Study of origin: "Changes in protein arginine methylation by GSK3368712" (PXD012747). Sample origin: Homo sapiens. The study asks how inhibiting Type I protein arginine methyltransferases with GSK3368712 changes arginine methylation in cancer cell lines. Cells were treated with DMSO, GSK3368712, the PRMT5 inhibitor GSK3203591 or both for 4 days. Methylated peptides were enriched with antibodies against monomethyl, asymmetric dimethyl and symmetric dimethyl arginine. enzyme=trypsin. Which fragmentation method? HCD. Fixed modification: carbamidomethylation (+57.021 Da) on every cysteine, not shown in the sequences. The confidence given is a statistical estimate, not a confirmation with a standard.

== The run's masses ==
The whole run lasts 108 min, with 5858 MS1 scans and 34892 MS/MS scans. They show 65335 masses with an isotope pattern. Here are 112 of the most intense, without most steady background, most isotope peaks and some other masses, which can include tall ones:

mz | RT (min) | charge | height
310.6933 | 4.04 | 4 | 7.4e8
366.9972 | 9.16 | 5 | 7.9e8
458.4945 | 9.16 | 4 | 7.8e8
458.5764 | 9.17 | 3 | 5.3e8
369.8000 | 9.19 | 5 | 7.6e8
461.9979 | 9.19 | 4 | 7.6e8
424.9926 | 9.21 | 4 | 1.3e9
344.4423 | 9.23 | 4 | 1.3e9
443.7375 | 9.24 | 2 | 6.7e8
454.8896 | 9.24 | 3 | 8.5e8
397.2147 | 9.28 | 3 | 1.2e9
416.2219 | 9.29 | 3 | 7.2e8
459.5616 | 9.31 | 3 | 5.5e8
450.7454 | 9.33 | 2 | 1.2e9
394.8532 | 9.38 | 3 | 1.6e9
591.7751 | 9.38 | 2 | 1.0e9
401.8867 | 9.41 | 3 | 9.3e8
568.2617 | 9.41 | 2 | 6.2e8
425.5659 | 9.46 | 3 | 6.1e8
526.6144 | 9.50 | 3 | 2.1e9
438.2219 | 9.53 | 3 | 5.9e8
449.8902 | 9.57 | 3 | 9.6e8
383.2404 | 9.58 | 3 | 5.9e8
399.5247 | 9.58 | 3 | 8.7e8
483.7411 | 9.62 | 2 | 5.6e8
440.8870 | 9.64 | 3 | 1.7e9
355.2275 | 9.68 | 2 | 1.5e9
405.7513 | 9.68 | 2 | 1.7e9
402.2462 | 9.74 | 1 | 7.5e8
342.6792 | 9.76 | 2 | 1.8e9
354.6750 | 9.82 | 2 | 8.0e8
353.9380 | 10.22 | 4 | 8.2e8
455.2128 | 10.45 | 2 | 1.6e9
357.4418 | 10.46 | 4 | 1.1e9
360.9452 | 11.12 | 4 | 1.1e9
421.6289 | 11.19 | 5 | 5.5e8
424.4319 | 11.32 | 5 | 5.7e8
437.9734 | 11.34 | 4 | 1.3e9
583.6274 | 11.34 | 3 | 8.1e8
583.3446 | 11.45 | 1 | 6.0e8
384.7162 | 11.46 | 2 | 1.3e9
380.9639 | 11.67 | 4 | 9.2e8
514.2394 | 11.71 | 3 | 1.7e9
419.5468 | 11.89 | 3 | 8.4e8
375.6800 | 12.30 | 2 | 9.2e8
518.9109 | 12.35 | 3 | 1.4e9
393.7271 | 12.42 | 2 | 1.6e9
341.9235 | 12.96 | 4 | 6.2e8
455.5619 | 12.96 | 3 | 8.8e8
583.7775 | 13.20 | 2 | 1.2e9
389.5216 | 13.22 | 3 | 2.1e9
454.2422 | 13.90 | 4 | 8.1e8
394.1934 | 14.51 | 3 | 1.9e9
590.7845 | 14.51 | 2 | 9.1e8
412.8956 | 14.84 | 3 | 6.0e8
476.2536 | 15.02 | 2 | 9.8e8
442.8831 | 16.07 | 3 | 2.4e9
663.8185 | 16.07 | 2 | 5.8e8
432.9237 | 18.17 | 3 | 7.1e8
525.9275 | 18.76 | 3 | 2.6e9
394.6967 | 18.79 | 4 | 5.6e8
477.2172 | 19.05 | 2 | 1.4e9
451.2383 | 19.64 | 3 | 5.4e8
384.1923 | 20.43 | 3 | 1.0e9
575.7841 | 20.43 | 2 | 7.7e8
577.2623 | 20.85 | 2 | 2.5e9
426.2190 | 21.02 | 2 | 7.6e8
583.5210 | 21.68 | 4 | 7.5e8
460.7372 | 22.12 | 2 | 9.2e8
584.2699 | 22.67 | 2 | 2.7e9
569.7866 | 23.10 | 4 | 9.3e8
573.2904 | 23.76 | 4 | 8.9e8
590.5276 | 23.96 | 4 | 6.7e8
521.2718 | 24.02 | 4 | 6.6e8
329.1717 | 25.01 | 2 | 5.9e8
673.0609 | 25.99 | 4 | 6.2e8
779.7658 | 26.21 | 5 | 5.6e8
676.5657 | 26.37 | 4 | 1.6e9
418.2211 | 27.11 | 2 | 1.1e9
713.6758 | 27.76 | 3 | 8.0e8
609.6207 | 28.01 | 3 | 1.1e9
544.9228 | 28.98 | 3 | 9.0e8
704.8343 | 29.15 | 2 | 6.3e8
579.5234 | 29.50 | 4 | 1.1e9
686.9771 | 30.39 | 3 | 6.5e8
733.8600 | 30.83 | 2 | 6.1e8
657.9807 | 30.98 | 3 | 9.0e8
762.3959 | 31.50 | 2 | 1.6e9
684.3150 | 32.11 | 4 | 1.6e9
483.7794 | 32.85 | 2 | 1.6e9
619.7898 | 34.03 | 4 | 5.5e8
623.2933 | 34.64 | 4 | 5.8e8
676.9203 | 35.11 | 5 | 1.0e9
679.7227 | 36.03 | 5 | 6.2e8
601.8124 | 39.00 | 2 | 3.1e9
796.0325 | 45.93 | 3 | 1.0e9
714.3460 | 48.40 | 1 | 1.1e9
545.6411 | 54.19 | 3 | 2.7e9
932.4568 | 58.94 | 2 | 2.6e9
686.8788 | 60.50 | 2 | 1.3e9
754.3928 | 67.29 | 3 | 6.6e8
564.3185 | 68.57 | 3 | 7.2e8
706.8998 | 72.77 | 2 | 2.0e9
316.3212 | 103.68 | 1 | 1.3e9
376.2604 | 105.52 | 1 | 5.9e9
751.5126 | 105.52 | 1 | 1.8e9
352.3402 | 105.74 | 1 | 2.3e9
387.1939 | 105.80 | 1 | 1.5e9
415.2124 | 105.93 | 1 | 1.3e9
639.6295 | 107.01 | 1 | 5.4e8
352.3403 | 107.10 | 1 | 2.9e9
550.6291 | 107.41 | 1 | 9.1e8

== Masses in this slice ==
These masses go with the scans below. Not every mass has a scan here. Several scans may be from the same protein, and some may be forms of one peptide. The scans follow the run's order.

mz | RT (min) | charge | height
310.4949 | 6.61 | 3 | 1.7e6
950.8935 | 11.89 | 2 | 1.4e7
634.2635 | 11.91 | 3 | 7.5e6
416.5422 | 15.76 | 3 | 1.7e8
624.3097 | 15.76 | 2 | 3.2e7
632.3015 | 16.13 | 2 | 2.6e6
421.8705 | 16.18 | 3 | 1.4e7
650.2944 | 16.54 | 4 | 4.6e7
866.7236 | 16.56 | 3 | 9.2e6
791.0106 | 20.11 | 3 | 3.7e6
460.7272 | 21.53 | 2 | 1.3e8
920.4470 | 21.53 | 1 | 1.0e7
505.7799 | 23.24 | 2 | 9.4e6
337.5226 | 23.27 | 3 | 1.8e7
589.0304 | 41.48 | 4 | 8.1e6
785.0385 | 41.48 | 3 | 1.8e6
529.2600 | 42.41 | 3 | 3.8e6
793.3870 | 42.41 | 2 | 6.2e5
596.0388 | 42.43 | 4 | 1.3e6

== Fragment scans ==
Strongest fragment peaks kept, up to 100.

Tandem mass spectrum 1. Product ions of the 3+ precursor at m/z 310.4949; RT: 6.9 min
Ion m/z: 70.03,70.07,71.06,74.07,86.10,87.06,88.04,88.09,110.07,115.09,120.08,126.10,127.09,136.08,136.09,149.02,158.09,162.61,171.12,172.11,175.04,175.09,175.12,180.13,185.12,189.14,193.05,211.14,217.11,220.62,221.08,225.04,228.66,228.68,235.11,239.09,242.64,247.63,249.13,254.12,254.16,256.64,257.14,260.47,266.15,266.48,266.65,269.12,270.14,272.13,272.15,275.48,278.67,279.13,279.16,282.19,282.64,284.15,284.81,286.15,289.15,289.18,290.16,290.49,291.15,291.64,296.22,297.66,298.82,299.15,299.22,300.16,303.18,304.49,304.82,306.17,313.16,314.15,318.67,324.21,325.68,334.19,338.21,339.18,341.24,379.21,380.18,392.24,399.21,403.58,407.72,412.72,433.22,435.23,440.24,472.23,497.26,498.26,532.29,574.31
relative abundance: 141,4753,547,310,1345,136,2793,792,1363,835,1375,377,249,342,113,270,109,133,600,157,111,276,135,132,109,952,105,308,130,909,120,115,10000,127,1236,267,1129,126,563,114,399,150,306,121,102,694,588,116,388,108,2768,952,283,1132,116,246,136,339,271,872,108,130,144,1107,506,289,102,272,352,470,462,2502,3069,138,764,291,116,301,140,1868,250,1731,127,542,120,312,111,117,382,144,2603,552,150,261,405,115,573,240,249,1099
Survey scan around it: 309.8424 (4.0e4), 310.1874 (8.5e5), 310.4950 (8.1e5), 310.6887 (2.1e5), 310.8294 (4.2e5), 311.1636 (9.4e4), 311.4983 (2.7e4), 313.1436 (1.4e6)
Fragment ions: 189.14 = y1, 303.18 = y2, 440.24 = y3, 220.62 = y3^2+, 497.26 = y4, 249.13 = y4^2+, 334.19 = y5^2+, 407.72 = y6^2+, 272.15 = y6^3+, 433.22 = b3, 217.11 = b3^2+, 314.15 = b5^2+, 171.12 = y1-18, 172.11 = y1-17, 286.15 = y2-17, 325.68 = y5-17^2+, 399.21 = y6-17^2+, 472.23 = b4-18, 88.04 = a1, 235.11 = a2, 304.49 = precursor-18^3+, 304.82 = precursor-17^3+, 87.06 = Imm-N, 110.07 = Imm-H, 120.08 = Imm-F
Best candidate: DFR[+14.0157]GHNR[+14.0157], high
Source protein: Thyroid hormone receptor-associated protein 3 (THRAP3, Q9Y2W1)

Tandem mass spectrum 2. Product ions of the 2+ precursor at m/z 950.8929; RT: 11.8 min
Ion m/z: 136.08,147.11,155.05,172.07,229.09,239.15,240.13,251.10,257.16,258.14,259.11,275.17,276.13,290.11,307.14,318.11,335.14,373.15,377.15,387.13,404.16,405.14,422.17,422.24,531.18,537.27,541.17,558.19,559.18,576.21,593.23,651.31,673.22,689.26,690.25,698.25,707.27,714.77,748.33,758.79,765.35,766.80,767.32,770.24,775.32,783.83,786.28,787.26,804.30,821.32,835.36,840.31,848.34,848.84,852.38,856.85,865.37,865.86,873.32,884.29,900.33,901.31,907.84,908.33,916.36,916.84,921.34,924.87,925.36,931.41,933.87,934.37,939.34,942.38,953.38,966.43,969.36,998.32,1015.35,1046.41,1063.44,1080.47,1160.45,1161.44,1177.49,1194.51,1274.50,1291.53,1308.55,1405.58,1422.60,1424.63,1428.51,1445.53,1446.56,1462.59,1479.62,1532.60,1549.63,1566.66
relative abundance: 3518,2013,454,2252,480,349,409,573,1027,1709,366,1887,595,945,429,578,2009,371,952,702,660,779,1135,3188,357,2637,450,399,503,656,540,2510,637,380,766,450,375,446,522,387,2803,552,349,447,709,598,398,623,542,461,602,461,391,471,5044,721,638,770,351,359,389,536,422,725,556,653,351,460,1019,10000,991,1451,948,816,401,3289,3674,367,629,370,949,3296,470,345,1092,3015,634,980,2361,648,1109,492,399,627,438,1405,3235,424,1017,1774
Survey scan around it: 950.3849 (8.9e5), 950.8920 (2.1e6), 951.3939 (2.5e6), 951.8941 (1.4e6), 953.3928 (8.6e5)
Fragment ions: 147.11 = y1, 275.17 = y2, 422.24 = y3, 537.27 = y4, 651.31 = y5, 765.35 = y6, 852.38 = y7, 966.43 = y8, 1080.47 = y9, 1194.51 = y10, 1308.55 = y11, 1422.60 = y12, 1479.62 = y13, 1566.66 = y14, 783.83 = y14^2+, 865.37 = y15^2+, 172.07 = b2, 335.14 = b3, 422.17 = b4, 593.23 = b6, 707.27 = b7, 821.32 = b8, 257.16 = y2-18, 258.14 = y2-17, 748.33 = y6-17, 835.36 = y7-17, 1063.44 = y9-17, 1177.49 = y10-17, 1291.53 = y11-17, 1405.58 = y12-17, 1462.59 = y13-17, 1549.63 = y14-17, 775.32 = y14-17^2+, 856.85 = y15-17^2+, 155.05 = b2-17, 318.11 = b3-17, 404.16 = b4-18, 405.14 = b4-17, 576.21 = b6-17, 689.26 = b7-18, 690.25 = b7-17, 804.30 = b8-17, 307.14 = a3, 942.38 = precursor-17^2+, 229.09 = int NN, 251.10 = int YS, 259.11 = int SGN, 276.13 = int FQ, 373.15 = int SGNN, 377.15 = int NDF, 136.08 = Imm-Y, 865.86 = y15^2+ 13C
Best candidate: GNYSGNNNNNSNNDFQK, very high
Source protein: Thyroid hormone receptor-associated protein 3 (THRAP3, Q9Y2W1)

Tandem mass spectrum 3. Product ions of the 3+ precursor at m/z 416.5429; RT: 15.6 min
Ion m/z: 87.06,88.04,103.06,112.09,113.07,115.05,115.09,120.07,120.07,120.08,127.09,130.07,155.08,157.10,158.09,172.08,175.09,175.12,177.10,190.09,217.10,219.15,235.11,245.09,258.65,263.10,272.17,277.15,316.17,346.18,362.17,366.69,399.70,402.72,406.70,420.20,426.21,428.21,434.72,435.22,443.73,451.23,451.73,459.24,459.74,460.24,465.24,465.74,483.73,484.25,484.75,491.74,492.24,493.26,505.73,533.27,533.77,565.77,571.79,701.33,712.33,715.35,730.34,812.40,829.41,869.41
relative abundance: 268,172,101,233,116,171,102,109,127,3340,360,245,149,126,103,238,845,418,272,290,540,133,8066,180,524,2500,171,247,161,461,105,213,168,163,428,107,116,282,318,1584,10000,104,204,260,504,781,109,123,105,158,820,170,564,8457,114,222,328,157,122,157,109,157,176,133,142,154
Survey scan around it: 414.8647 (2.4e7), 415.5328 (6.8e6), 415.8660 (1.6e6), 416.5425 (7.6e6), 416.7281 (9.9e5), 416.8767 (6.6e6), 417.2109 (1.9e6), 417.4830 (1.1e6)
Fragment ions: 175.12 = y1, 346.18 = y4, 258.65 = y5^2+, 366.69 = y7^2+, 443.73 = y9^2+, 493.26 = y10^2+, 263.10 = b2, 362.17 = b3, 158.09 = y1-17, 715.35 = y7-17, 812.40 = y8-17, 406.70 = y8-17^2+, 434.72 = y9-18^2+, 435.22 = y9-17^2+, 484.25 = y10-18^2+, 484.75 = y10-17^2+, 245.09 = b2-18, 88.04 = a1, 235.11 = a2, 87.06 = int GG-28, 115.05 = int GG, 127.09 = int GP-28, 155.08 = int GP, 157.10 = int VG, 112.09 = Imm-R-17, 120.08 = Imm-F
Best candidate: DFVGPSER[+14.0157]GGGR, very high
Source protein: Thyroid hormone receptor-associated protein 3 (THRAP3, Q9Y2W1)

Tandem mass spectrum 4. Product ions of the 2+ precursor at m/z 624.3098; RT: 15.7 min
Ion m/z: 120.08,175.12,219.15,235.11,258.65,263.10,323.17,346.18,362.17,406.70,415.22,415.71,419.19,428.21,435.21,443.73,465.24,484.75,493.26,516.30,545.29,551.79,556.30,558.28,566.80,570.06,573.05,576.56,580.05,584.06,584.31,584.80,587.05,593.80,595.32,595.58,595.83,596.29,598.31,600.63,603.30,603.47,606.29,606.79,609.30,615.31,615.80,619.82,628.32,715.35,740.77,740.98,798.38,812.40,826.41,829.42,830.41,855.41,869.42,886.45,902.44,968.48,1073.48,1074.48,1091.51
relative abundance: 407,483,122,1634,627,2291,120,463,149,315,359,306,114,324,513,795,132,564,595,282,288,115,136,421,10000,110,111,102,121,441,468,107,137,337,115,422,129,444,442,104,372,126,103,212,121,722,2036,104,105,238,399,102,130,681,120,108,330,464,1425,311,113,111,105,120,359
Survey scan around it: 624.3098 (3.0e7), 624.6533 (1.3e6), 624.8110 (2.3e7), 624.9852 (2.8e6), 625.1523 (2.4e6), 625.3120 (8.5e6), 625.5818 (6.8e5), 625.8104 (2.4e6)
The same neutral mass as scan 3, at another charge and at about the same time. Recurring here: scan 3's b2, b3, y1, y4, y9^2+ and y10^2+.
Fragment ions: 175.12 = y1, 346.18 = y4, 516.30 = y5, 323.17 = y6^2+, 829.42 = y8, 415.22 = y8^2+, 886.45 = y9, 443.73 = y9^2+, 493.26 = y10^2+, 566.80 = y11^2+, 263.10 = b2, 362.17 = b3, 419.19 = b4, 902.44 = b8, 1073.48 = b11, 628.32 = y6-17, 715.35 = y7-17, 812.40 = y8-17, 406.70 = y8-17^2+, 869.42 = y9-17, 435.21 = y9-17^2+, 968.48 = y10-17, 484.75 = y10-17^2+, 558.28 = y11-17^2+, 235.11 = a2, 615.31 = precursor-18^2+, 615.80 = precursor-17^2+, 120.08 = Imm-F, 1074.48 = b11 13C
Best candidate: DFVGPSER[+14.0157]GGGR, very high
Source protein: Thyroid hormone receptor-associated protein 3 (THRAP3, Q9Y2W1)

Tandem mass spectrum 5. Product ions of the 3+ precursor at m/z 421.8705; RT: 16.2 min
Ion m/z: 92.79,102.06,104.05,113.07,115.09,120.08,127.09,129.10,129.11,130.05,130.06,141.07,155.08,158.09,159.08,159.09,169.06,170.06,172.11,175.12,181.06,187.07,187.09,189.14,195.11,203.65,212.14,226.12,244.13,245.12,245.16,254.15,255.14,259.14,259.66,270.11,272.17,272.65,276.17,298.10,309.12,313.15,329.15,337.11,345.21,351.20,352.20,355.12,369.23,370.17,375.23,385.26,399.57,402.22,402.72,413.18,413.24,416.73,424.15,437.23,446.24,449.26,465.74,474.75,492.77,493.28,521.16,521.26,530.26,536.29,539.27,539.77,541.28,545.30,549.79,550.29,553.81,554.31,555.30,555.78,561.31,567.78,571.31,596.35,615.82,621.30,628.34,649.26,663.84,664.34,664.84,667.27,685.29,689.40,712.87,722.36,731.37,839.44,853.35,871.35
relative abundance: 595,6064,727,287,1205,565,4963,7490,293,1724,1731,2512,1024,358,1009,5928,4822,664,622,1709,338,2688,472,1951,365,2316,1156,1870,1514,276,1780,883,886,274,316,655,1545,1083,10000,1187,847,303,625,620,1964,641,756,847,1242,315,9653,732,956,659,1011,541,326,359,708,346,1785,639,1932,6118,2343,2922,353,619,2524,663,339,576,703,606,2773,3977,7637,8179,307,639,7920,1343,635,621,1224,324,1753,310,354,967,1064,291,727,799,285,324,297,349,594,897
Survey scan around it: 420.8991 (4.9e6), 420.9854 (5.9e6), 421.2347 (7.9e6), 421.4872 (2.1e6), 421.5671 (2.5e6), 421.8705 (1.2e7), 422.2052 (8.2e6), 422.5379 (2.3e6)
Fragment ions: 189.14 = y1, 276.17 = y2, 375.23 = y3, 561.31 = y4, 689.40 = y5, 345.21 = y5^2+, 402.72 = y6^2+, 446.24 = y7^2+, 474.75 = y8^2+, 539.27 = y9^2+, 567.78 = y10^2+, 187.07 = b2, 172.11 = y1-17, 259.14 = y2-17, 272.65 = y4-17^2+, 437.23 = y7-18^2+, 465.74 = y8-18^2+, 530.26 = y9-18^2+, 169.06 = b2-18, 298.10 = b3-18, 355.12 = b4-18, 685.29 = b7-18, 871.35 = b8-18, 102.06 = a1, 159.08 = a2, 244.13 = int DK, 159.09 = Imm-W
Best candidate: EGEGSDKWVSR[+14.0157], very high
Source protein: Thyroid hormone receptor-associated protein 3 (THRAP3, Q9Y2W1)

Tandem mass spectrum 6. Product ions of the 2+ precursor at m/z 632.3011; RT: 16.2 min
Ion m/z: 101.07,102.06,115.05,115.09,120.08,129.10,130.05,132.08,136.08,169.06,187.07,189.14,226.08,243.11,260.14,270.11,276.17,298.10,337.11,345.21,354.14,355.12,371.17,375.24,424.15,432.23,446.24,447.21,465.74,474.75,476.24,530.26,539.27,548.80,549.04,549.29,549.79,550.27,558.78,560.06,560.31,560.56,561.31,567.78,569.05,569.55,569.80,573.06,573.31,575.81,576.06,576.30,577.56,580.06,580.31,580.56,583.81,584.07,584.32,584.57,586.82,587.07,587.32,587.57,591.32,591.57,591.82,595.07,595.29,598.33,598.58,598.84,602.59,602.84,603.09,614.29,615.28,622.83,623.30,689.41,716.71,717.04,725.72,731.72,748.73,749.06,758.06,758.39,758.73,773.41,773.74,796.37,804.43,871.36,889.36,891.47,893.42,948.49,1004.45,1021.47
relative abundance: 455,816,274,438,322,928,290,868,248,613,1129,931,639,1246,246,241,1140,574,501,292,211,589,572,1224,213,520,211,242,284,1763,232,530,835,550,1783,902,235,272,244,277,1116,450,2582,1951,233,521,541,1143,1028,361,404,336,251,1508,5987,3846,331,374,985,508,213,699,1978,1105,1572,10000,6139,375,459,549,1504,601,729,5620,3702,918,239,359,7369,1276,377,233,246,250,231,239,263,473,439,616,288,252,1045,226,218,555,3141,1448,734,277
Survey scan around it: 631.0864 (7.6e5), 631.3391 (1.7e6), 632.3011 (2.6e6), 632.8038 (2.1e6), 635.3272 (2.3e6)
The same neutral mass as scan 5, in a different charge state and at about the same time. The peaks in common include scan 5's y3, y4, y5, y5^2+, y7^2+, y8^2+, y9^2+ and y10^2+.
Fragment ions: 189.14 = y1, 276.17 = y2, 375.24 = y3, 561.31 = y4, 689.41 = y5, 345.21 = y5^2+, 804.43 = y6, 891.47 = y7, 446.24 = y7^2+, 948.49 = y8, 474.75 = y8^2+, 539.27 = y9^2+, 567.78 = y10^2+, 187.07 = b2, 889.36 = b8, 465.74 = y8-18^2+, 530.26 = y9-18^2+, 169.06 = b2-18, 298.10 = b3-18, 355.12 = b4-18, 871.36 = b8-18, 102.06 = a1, 623.30 = precursor-18^2+
Best candidate: EGEGSDKWVSR[+14.0157], very high
Source protein: Thyroid hormone receptor-associated protein 3 (THRAP3, Q9Y2W1)

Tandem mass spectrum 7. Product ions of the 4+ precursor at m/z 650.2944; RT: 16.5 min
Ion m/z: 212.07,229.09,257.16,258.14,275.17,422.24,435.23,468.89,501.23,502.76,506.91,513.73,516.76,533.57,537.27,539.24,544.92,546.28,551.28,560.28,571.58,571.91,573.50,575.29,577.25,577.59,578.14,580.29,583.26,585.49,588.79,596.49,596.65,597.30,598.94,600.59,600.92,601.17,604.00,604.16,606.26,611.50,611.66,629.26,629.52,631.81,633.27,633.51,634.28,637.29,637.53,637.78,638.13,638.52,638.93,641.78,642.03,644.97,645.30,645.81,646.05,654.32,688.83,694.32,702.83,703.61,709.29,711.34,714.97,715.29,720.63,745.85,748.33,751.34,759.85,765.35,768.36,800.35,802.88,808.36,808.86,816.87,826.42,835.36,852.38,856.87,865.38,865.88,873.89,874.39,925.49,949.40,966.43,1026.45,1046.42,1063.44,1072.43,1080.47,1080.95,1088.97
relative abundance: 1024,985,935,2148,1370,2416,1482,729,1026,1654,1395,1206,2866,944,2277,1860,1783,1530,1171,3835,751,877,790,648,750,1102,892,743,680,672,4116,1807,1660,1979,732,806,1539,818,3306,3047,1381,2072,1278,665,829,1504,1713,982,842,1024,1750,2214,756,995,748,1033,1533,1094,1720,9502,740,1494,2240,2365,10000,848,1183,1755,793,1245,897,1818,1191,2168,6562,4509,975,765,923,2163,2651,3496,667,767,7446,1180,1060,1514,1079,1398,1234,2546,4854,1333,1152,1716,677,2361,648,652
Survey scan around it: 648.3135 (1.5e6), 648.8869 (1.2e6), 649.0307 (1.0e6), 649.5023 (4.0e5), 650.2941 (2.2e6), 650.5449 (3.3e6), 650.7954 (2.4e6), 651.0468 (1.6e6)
Fragment ions: 275.17 = y2, 422.24 = y3, 537.27 = y4, 765.35 = y6, 852.38 = y7, 966.43 = y8, 1080.47 = y9, 435.23 = b8^2+, 516.76 = b9^2+, 560.28 = b10^2+, 588.79 = b11^2+, 645.81 = b12^2+, 702.83 = b13^2+, 468.89 = b13^3+, 759.85 = b14^2+, 506.91 = b14^3+, 816.87 = b15^2+, 544.92 = b15^3+, 873.89 = b16^2+, 1088.97 = b20^2+, 257.16 = y2-18, 258.14 = y2-17, 634.28 = y5-17, 748.33 = y6-17, 835.36 = y7-17, 949.40 = y8-17, 1063.44 = y9-17, 551.28 = b10-18^2+, 637.29 = b12-17^2+, 694.32 = b13-17^2+, 751.34 = b14-17^2+, 808.36 = b15-17^2+, 865.38 = b16-17^2+, 229.09 = int NN, 808.86 = b15-17^2+ 13C, 865.88 = b16-17^2+ 13C, 874.39 = b16^2+ 13C
Best candidate: GR[+28.0313]GWGRGNYSGNNNNNSNNDFQK, low / GRGWGR[+28.0313]GNYSGNNNNNSNNDFQK, low
The fragments leave the site open.
Source protein: Thyroid hormone receptor-associated protein 3 (THRAP3, Q9Y2W1)

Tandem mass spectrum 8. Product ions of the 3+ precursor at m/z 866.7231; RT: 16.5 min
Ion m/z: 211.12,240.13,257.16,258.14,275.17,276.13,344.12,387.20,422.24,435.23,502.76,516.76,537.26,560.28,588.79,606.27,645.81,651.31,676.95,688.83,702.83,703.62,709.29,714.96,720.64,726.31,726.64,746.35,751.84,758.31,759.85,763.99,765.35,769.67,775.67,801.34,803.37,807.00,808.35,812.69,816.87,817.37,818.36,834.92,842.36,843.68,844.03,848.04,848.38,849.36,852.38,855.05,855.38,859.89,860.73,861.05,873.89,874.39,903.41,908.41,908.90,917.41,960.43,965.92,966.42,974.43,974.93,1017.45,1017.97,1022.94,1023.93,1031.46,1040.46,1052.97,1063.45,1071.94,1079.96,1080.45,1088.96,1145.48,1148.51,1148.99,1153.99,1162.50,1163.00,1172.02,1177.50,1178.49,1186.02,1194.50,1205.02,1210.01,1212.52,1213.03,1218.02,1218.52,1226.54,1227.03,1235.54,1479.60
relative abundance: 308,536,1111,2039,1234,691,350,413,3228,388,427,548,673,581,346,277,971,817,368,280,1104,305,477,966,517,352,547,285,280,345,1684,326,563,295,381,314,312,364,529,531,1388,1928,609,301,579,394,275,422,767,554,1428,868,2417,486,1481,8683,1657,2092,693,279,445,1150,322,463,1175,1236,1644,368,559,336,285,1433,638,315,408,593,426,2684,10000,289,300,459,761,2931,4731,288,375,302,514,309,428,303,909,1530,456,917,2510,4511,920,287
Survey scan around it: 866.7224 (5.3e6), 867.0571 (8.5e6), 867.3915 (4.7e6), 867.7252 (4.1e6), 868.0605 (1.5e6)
Relative to scan 2, the neutral mass is about 697.38 Da heavier. The peaks in common include that scan's y2, y3, y5, y6, y7, y8 and y10.
Fragment ions: 275.17 = y2, 422.24 = y3, 651.31 = y5, 765.35 = y6, 852.38 = y7, 966.42 = y8, 1194.50 = y10, 1186.02 = y21^2+, 435.23 = b8^2+, 516.76 = b9^2+, 560.28 = b10^2+, 588.79 = b11^2+, 645.81 = b12^2+, 702.83 = b13^2+, 759.85 = b14^2+, 816.87 = b15^2+, 873.89 = b16^2+, 917.41 = b17^2+, 974.43 = b18^2+, 1031.46 = b19^2+, 1088.96 = b20^2+, 1162.50 = b21^2+, 1226.54 = b22^2+, 257.16 = y2-18, 258.14 = y2-17, 1063.45 = y9-17, 1148.51 = y20-18^2+, 1148.99 = y20-17^2+, 211.12 = b2-17, 908.41 = b17-18^2+, 908.90 = b17-17^2+, 965.92 = b18-17^2+, 1022.94 = b19-17^2+, 1079.96 = b20-18^2+, 1153.99 = b21-17^2+, 1218.02 = b22-17^2+, 860.73 = precursor-18^3+, 861.05 = precursor-17^3+, 276.13 = int FQ, 344.12 = int NND, 817.37 = b15^2+ 13C, 874.39 = b16^2+ 13C, 974.93 = b18^2+ 13C, 1163.00 = b21^2+ 13C, 1218.52 = b22-17^2+ 13C
Best candidate: GR[+14.0157]GWGR[+14.0157]GNYSGNNNNNSNNDFQK, high
Source protein: Thyroid hormone receptor-associated protein 3 (THRAP3, Q9Y2W1)

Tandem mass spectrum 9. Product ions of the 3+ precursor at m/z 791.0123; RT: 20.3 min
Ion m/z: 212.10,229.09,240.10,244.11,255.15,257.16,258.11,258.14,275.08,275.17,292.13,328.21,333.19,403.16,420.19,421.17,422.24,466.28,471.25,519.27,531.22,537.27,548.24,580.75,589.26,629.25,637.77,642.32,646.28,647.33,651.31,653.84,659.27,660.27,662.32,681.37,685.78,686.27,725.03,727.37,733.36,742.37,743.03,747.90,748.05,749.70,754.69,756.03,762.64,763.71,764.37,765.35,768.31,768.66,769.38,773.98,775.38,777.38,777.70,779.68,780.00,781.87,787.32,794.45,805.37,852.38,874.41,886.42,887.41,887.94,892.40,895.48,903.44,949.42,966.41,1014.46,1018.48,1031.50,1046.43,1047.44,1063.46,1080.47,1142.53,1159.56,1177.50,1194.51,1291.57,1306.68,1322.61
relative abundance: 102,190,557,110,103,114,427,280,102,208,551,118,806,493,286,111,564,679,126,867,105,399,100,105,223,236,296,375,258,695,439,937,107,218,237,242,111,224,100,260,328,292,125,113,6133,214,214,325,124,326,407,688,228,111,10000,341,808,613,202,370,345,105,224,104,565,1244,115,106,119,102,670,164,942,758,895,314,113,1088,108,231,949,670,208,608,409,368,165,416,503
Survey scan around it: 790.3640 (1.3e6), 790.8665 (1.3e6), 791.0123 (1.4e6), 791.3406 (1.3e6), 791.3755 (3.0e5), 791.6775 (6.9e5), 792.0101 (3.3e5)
Relative to scan 8, the neutral mass is about 227.13 Da lighter. Shared peaks include scan 8's y2, y3, y5, y6, y7, y8 and y10. Moved by the same mass, divided by the ion's charge: scan 8's b13^2+ to 589.26 (b11^2+ here), b14^2+ to 646.28 (b12^2+ here).
Fragment ions: 275.17 = y2, 422.24 = y3, 537.27 = y4, 651.31 = y5, 765.35 = y6, 852.38 = y7, 966.41 = y8, 1080.47 = y9, 1194.51 = y10, 244.11 = b2, 471.25 = b4, 642.32 = b6, 805.37 = b7, 892.40 = b8, 949.42 = b9, 1063.46 = b10, 1177.50 = b11, 589.26 = b11^2+, 1291.57 = b12, 646.28 = b12^2+, 257.16 = y2-18, 258.14 = y2-17, 874.41 = b8-18, 1046.43 = b10-17, 580.75 = b11-17^2+, 637.77 = b12-17^2+, 777.38 = a7
Best candidate: GWGR[+14.0157]GNYSGNNNNNSNNDFQK, very high
Source protein: Thyroid hormone receptor-associated protein 3 (THRAP3, Q9Y2W1)

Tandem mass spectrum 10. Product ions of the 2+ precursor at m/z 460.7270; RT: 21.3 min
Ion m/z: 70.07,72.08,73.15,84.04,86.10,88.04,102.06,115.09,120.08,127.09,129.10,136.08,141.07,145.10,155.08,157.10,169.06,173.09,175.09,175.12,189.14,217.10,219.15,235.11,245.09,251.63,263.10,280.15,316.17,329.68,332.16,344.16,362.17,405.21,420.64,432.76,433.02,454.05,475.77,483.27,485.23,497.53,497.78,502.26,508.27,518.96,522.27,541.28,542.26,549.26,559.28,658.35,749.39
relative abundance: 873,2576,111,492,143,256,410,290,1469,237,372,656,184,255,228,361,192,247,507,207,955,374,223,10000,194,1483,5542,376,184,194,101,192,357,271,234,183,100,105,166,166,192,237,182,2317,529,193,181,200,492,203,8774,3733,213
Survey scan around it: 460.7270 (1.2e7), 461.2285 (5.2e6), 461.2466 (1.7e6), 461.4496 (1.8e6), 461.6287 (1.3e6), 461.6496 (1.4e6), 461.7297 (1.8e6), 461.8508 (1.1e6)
Against scan 4, the neutral mass is about 327.17 Da lighter. The peaks in common include that scan's b2 and b3. Shifted by that mass, divided by the ion's charge: that scan's y5 to 189.14 (y1 here), y8 to 502.26 (y4 here), y8^2+ to 251.63 (y4^2+ here), y9 to 559.28 (y5 here), y9^2+ to 280.15 (y5^2+ here).
Fragment ions: 189.14 = y1, 405.21 = y3, 502.26 = y4, 251.63 = y4^2+, 559.28 = y5, 280.15 = y5^2+, 658.35 = y6, 329.68 = y6^2+, 263.10 = b2, 362.17 = b3, 485.23 = y4-17, 541.28 = y5-18, 542.26 = y5-17, 245.09 = b2-18, 344.16 = b3-18, 88.04 = a1, 235.11 = a2, 127.09 = int GP-28, 129.10 = int VG-28, 155.08 = int GP, 157.10 = int VG, 70.07 = Imm-P, 72.08 = Imm-V, 84.04 = Imm-E-18, 102.06 = Imm-E, 120.08 = Imm-F
Best candidate: DFVGPSER[+14.0157], very high
Source protein: Thyroid hormone receptor-associated protein 3 (THRAP3, Q9Y2W1)

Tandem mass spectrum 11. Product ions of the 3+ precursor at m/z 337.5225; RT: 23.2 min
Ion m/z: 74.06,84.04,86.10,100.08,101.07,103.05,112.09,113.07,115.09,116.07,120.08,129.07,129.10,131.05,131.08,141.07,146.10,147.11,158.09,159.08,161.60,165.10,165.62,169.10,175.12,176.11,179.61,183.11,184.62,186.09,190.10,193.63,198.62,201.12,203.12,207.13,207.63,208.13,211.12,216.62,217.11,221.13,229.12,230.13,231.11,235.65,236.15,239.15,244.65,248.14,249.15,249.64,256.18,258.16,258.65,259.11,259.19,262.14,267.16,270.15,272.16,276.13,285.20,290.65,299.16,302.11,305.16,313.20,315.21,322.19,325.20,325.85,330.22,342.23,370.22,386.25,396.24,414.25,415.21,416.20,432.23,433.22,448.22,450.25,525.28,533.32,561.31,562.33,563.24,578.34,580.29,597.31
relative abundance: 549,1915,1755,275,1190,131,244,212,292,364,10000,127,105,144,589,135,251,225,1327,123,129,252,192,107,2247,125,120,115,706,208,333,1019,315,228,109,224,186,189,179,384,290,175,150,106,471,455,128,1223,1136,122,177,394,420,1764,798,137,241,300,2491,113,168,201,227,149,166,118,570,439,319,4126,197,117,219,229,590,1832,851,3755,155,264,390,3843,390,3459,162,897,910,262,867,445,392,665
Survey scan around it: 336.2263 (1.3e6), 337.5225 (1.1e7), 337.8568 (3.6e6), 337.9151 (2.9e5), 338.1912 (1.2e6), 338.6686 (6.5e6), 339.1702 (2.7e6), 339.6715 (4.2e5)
Fragment ions: 175.12 = y1, 322.19 = y2, 161.60 = y2^2+, 450.25 = y3, 597.31 = y4, 299.16 = y4^2+, 100.08 = b1, 256.18 = b2, 313.20 = b3, 414.25 = b4, 207.63 = b4^2+, 561.31 = b5, 158.09 = y1-17, 305.16 = y2-17, 432.23 = y3-18, 433.22 = y3-17, 217.11 = y3-17^2+, 580.29 = y4-17, 290.65 = y4-17^2+, 239.15 = b2-17, 120.08 = b2-17^2+, 396.24 = b4-18, 198.62 = b4-18^2+, 272.16 = b5-18^2+, 285.20 = a3, 386.25 = a4, 533.32 = a5, 131.08 = int GT-28, 141.07 = int GT-18, 159.08 = int GT, 248.14 = int FQ-28, 276.13 = int FQ, 74.06 = Imm-T, 84.04 = Imm-Q-17, 101.07 = Imm-Q, 112.09 = Imm-R-17
Best candidate: [+28.0313]-ARGTFQFR, high
Source protein: Thyroid hormone receptor-associated protein 3 (THRAP3, Q9Y2W1)

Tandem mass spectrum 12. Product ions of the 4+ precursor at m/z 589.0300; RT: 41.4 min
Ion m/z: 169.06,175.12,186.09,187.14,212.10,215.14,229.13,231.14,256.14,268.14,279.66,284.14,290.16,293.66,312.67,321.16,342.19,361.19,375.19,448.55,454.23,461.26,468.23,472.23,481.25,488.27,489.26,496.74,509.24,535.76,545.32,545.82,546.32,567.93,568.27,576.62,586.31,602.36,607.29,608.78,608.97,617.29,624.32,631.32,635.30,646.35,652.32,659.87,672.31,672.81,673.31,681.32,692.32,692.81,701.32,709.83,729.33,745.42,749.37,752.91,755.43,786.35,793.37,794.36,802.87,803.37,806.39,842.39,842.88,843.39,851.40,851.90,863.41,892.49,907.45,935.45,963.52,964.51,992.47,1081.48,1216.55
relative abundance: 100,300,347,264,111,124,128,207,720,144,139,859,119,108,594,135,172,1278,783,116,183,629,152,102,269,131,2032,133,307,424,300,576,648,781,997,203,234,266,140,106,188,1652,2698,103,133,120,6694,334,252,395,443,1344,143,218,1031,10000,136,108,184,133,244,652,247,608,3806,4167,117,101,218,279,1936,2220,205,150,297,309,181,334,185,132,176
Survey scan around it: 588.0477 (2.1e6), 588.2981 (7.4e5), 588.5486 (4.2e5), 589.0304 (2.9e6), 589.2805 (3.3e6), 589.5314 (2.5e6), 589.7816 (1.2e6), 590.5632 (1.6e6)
Fragment ions: 175.12 = y1, 509.24 = y4, 672.31 = y5, 729.33 = y6, 786.35 = y7, 535.76 = y9^2+, 617.29 = y10^2+, 681.32 = y11^2+, 709.83 = y12^2+, 802.87 = y13^2+, 851.40 = y14^2+, 567.93 = y14^3+, 342.19 = b3, 489.26 = b4, 652.32 = b5, 749.37 = b6, 375.19 = b6^2+, 935.45 = b7, 468.23 = b7^2+, 992.47 = b8, 496.74 = b8^2+, 321.16 = y2-17, 1216.55 = y10-17, 608.78 = y10-17^2+, 672.81 = y11-17^2+, 701.32 = y12-17^2+, 794.36 = y13-17^2+, 842.88 = y14-17^2+, 268.14 = b2-17, 472.23 = b4-17, 1081.48 = b18-17^2+, 461.26 = a4, 624.32 = a5, 907.45 = a7, 186.09 = int GQ, 256.14 = int PW-28, 284.14 = int PW, 568.27 = y14^3+ 13C, 673.31 = y11-17^2+ 13C, 803.37 = y13^2+ 13C, 843.39 = y14-17^2+ 13C, 851.90 = y14^2+ 13C
Best candidate: NR[+14.0157]GFYPWGQYNR[+14.0157]GGYGNYR, high
Source protein: Thyroid hormone receptor-associated protein 3 (THRAP3, Q9Y2W1)

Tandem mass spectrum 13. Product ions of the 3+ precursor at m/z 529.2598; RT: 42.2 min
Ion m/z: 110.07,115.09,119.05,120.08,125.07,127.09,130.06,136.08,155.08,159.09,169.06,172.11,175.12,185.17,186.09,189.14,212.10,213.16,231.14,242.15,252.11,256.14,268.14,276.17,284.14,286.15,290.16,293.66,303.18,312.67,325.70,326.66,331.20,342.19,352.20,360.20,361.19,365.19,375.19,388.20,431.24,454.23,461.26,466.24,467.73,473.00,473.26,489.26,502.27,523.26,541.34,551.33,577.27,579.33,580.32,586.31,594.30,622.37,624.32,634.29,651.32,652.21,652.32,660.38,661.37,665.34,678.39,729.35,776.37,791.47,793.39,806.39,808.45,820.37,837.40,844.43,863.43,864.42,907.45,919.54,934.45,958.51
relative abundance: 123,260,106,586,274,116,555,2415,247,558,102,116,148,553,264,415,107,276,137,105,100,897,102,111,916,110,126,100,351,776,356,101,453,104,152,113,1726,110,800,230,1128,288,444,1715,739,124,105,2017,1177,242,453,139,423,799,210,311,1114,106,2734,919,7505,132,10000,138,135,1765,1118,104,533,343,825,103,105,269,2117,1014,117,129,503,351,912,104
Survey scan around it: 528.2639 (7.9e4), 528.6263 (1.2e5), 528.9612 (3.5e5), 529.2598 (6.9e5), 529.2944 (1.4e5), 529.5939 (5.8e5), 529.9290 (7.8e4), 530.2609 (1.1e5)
Compared with scan 12, this peptide measures about 767.33 Da lighter. The peaks in common include scan 12's b3, b4, b5 and b6^2+. Shifted by that mass, divided by the ion's charge: scan 12's y14^2+ to 467.73 (y7^2+ here).
Fragment ions: 189.14 = y1, 303.18 = y2, 466.24 = y3, 594.30 = y4, 651.32 = y5, 837.40 = y6, 934.45 = y7, 467.73 = y7^2+, 342.19 = b3, 489.26 = b4, 652.32 = b5, 326.66 = b5^2+, 375.19 = b6^2+, 172.11 = y1-17, 286.15 = y2-17, 577.27 = y4-17, 634.29 = y5-17, 820.37 = y6-17, 268.14 = b2-17, 461.26 = a4, 624.32 = a5, 523.26 = precursor-18^3+, 793.39 = precursor^2+, 186.09 = int GQ, 256.14 = int PW-28, 284.14 = int PW, 120.08 = Imm-F, 136.08 = Imm-Y, 159.09 = Imm-W
Best candidate: NR[+14.0157]GFYPWGQYNR[+14.0157], high
Source protein: Thyroid hormone receptor-associated protein 3 (THRAP3, Q9Y2W1)

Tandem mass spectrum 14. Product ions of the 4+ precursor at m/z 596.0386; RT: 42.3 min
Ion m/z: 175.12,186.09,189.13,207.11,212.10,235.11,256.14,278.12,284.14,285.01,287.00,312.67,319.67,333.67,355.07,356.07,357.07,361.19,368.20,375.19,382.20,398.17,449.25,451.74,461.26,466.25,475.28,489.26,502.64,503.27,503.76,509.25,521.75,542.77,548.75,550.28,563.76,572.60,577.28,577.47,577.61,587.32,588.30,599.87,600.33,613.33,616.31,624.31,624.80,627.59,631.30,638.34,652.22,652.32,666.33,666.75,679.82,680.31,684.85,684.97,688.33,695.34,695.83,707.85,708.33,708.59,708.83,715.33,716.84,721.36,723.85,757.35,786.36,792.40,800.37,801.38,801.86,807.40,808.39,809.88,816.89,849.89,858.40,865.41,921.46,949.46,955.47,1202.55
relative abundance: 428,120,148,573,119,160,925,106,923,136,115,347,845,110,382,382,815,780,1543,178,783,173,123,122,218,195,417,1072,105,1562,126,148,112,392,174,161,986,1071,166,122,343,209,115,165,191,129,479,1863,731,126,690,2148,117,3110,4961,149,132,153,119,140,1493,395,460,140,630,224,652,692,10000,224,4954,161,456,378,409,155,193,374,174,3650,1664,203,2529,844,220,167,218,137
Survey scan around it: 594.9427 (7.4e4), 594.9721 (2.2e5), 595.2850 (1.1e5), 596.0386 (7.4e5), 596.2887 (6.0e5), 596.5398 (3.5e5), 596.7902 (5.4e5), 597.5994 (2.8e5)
Compared with scan 12, this peptide measures about 28.03 Da heavier. Shared peaks include scan 12's y1, y4 and y7.
Fragment ions: 175.12 = y1, 509.25 = y4, 786.36 = y7, 542.77 = y9^2+, 688.33 = y11^2+, 716.84 = y12^2+, 809.88 = y13^2+, 858.40 = y14^2+, 572.60 = y14^3+, 503.27 = b4, 666.33 = b5, 333.67 = b5^2+, 382.20 = b6^2+, 949.46 = b7, 679.82 = y11-17^2+, 708.33 = y12-17^2+, 849.89 = y14-17^2+, 475.28 = a4, 638.34 = a5, 186.09 = int GQ, 256.14 = int PW-28, 284.14 = int PW, 708.83 = y12-17^2+ 13C
Best candidate: NR[+28.0313]GFYPWGQYNR[+28.0313]GGYGNYR, high
Source protein: Thyroid hormone receptor-associated protein 3 (THRAP3, Q9Y2W1)

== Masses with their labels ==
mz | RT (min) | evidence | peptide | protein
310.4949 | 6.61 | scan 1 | DFR[+14.0157]GHNR[+14.0157] | THRAP3
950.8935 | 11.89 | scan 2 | GNYSGNNNNNSNNDFQK | THRAP3
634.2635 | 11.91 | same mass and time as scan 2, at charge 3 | GNYSGNNNNNSNNDFQK | THRAP3
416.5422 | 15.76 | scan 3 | DFVGPSER[+14.0157]GGGR | THRAP3
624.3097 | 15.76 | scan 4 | DFVGPSER[+14.0157]GGGR | THRAP3
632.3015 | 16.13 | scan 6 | EGEGSDKWVSR[+14.0157] | THRAP3
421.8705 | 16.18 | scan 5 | EGEGSDKWVSR[+14.0157] | THRAP3
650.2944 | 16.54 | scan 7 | GR[+28.0313]GWGRGNYSGNNNNNSNNDFQK (site uncertain) | THRAP3
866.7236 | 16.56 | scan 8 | GR[+14.0157]GWGR[+14.0157]GNYSGNNNNNSNNDFQK | THRAP3
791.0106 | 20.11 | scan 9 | GWGR[+14.0157]GNYSGNNNNNSNNDFQK | THRAP3
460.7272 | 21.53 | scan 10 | DFVGPSER[+14.0157] | THRAP3
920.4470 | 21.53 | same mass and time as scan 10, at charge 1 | DFVGPSER[+14.0157] | THRAP3
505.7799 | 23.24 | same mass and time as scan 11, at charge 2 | [+28.0313]-ARGTFQFR | THRAP3
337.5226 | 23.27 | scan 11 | [+28.0313]-ARGTFQFR | THRAP3
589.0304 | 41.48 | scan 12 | NR[+14.0157]GFYPWGQYNR[+14.0157]GGYGNYR | THRAP3
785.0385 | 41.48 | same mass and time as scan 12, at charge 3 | NR[+14.0157]GFYPWGQYNR[+14.0157]GGYGNYR | THRAP3
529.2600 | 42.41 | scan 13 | NR[+14.0157]GFYPWGQYNR[+14.0157] | THRAP3
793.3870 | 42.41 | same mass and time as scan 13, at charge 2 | NR[+14.0157]GFYPWGQYNR[+14.0157] | THRAP3
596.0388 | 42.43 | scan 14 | NR[+28.0313]GFYPWGQYNR[+28.0313]GGYGNYR | THRAP3

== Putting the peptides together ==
- Scans 1, 2, 3, 4, 5, 6, 7, 8, 9, 10, 11, 12, 13 and 14: 10 peptides of Thyroid hormone receptor-associated protein 3 (THRAP3, Q9Y2W1). These scans cover residues 72-78, 90-108, 818-837, 840-862 and 887-897 of its 955 residues.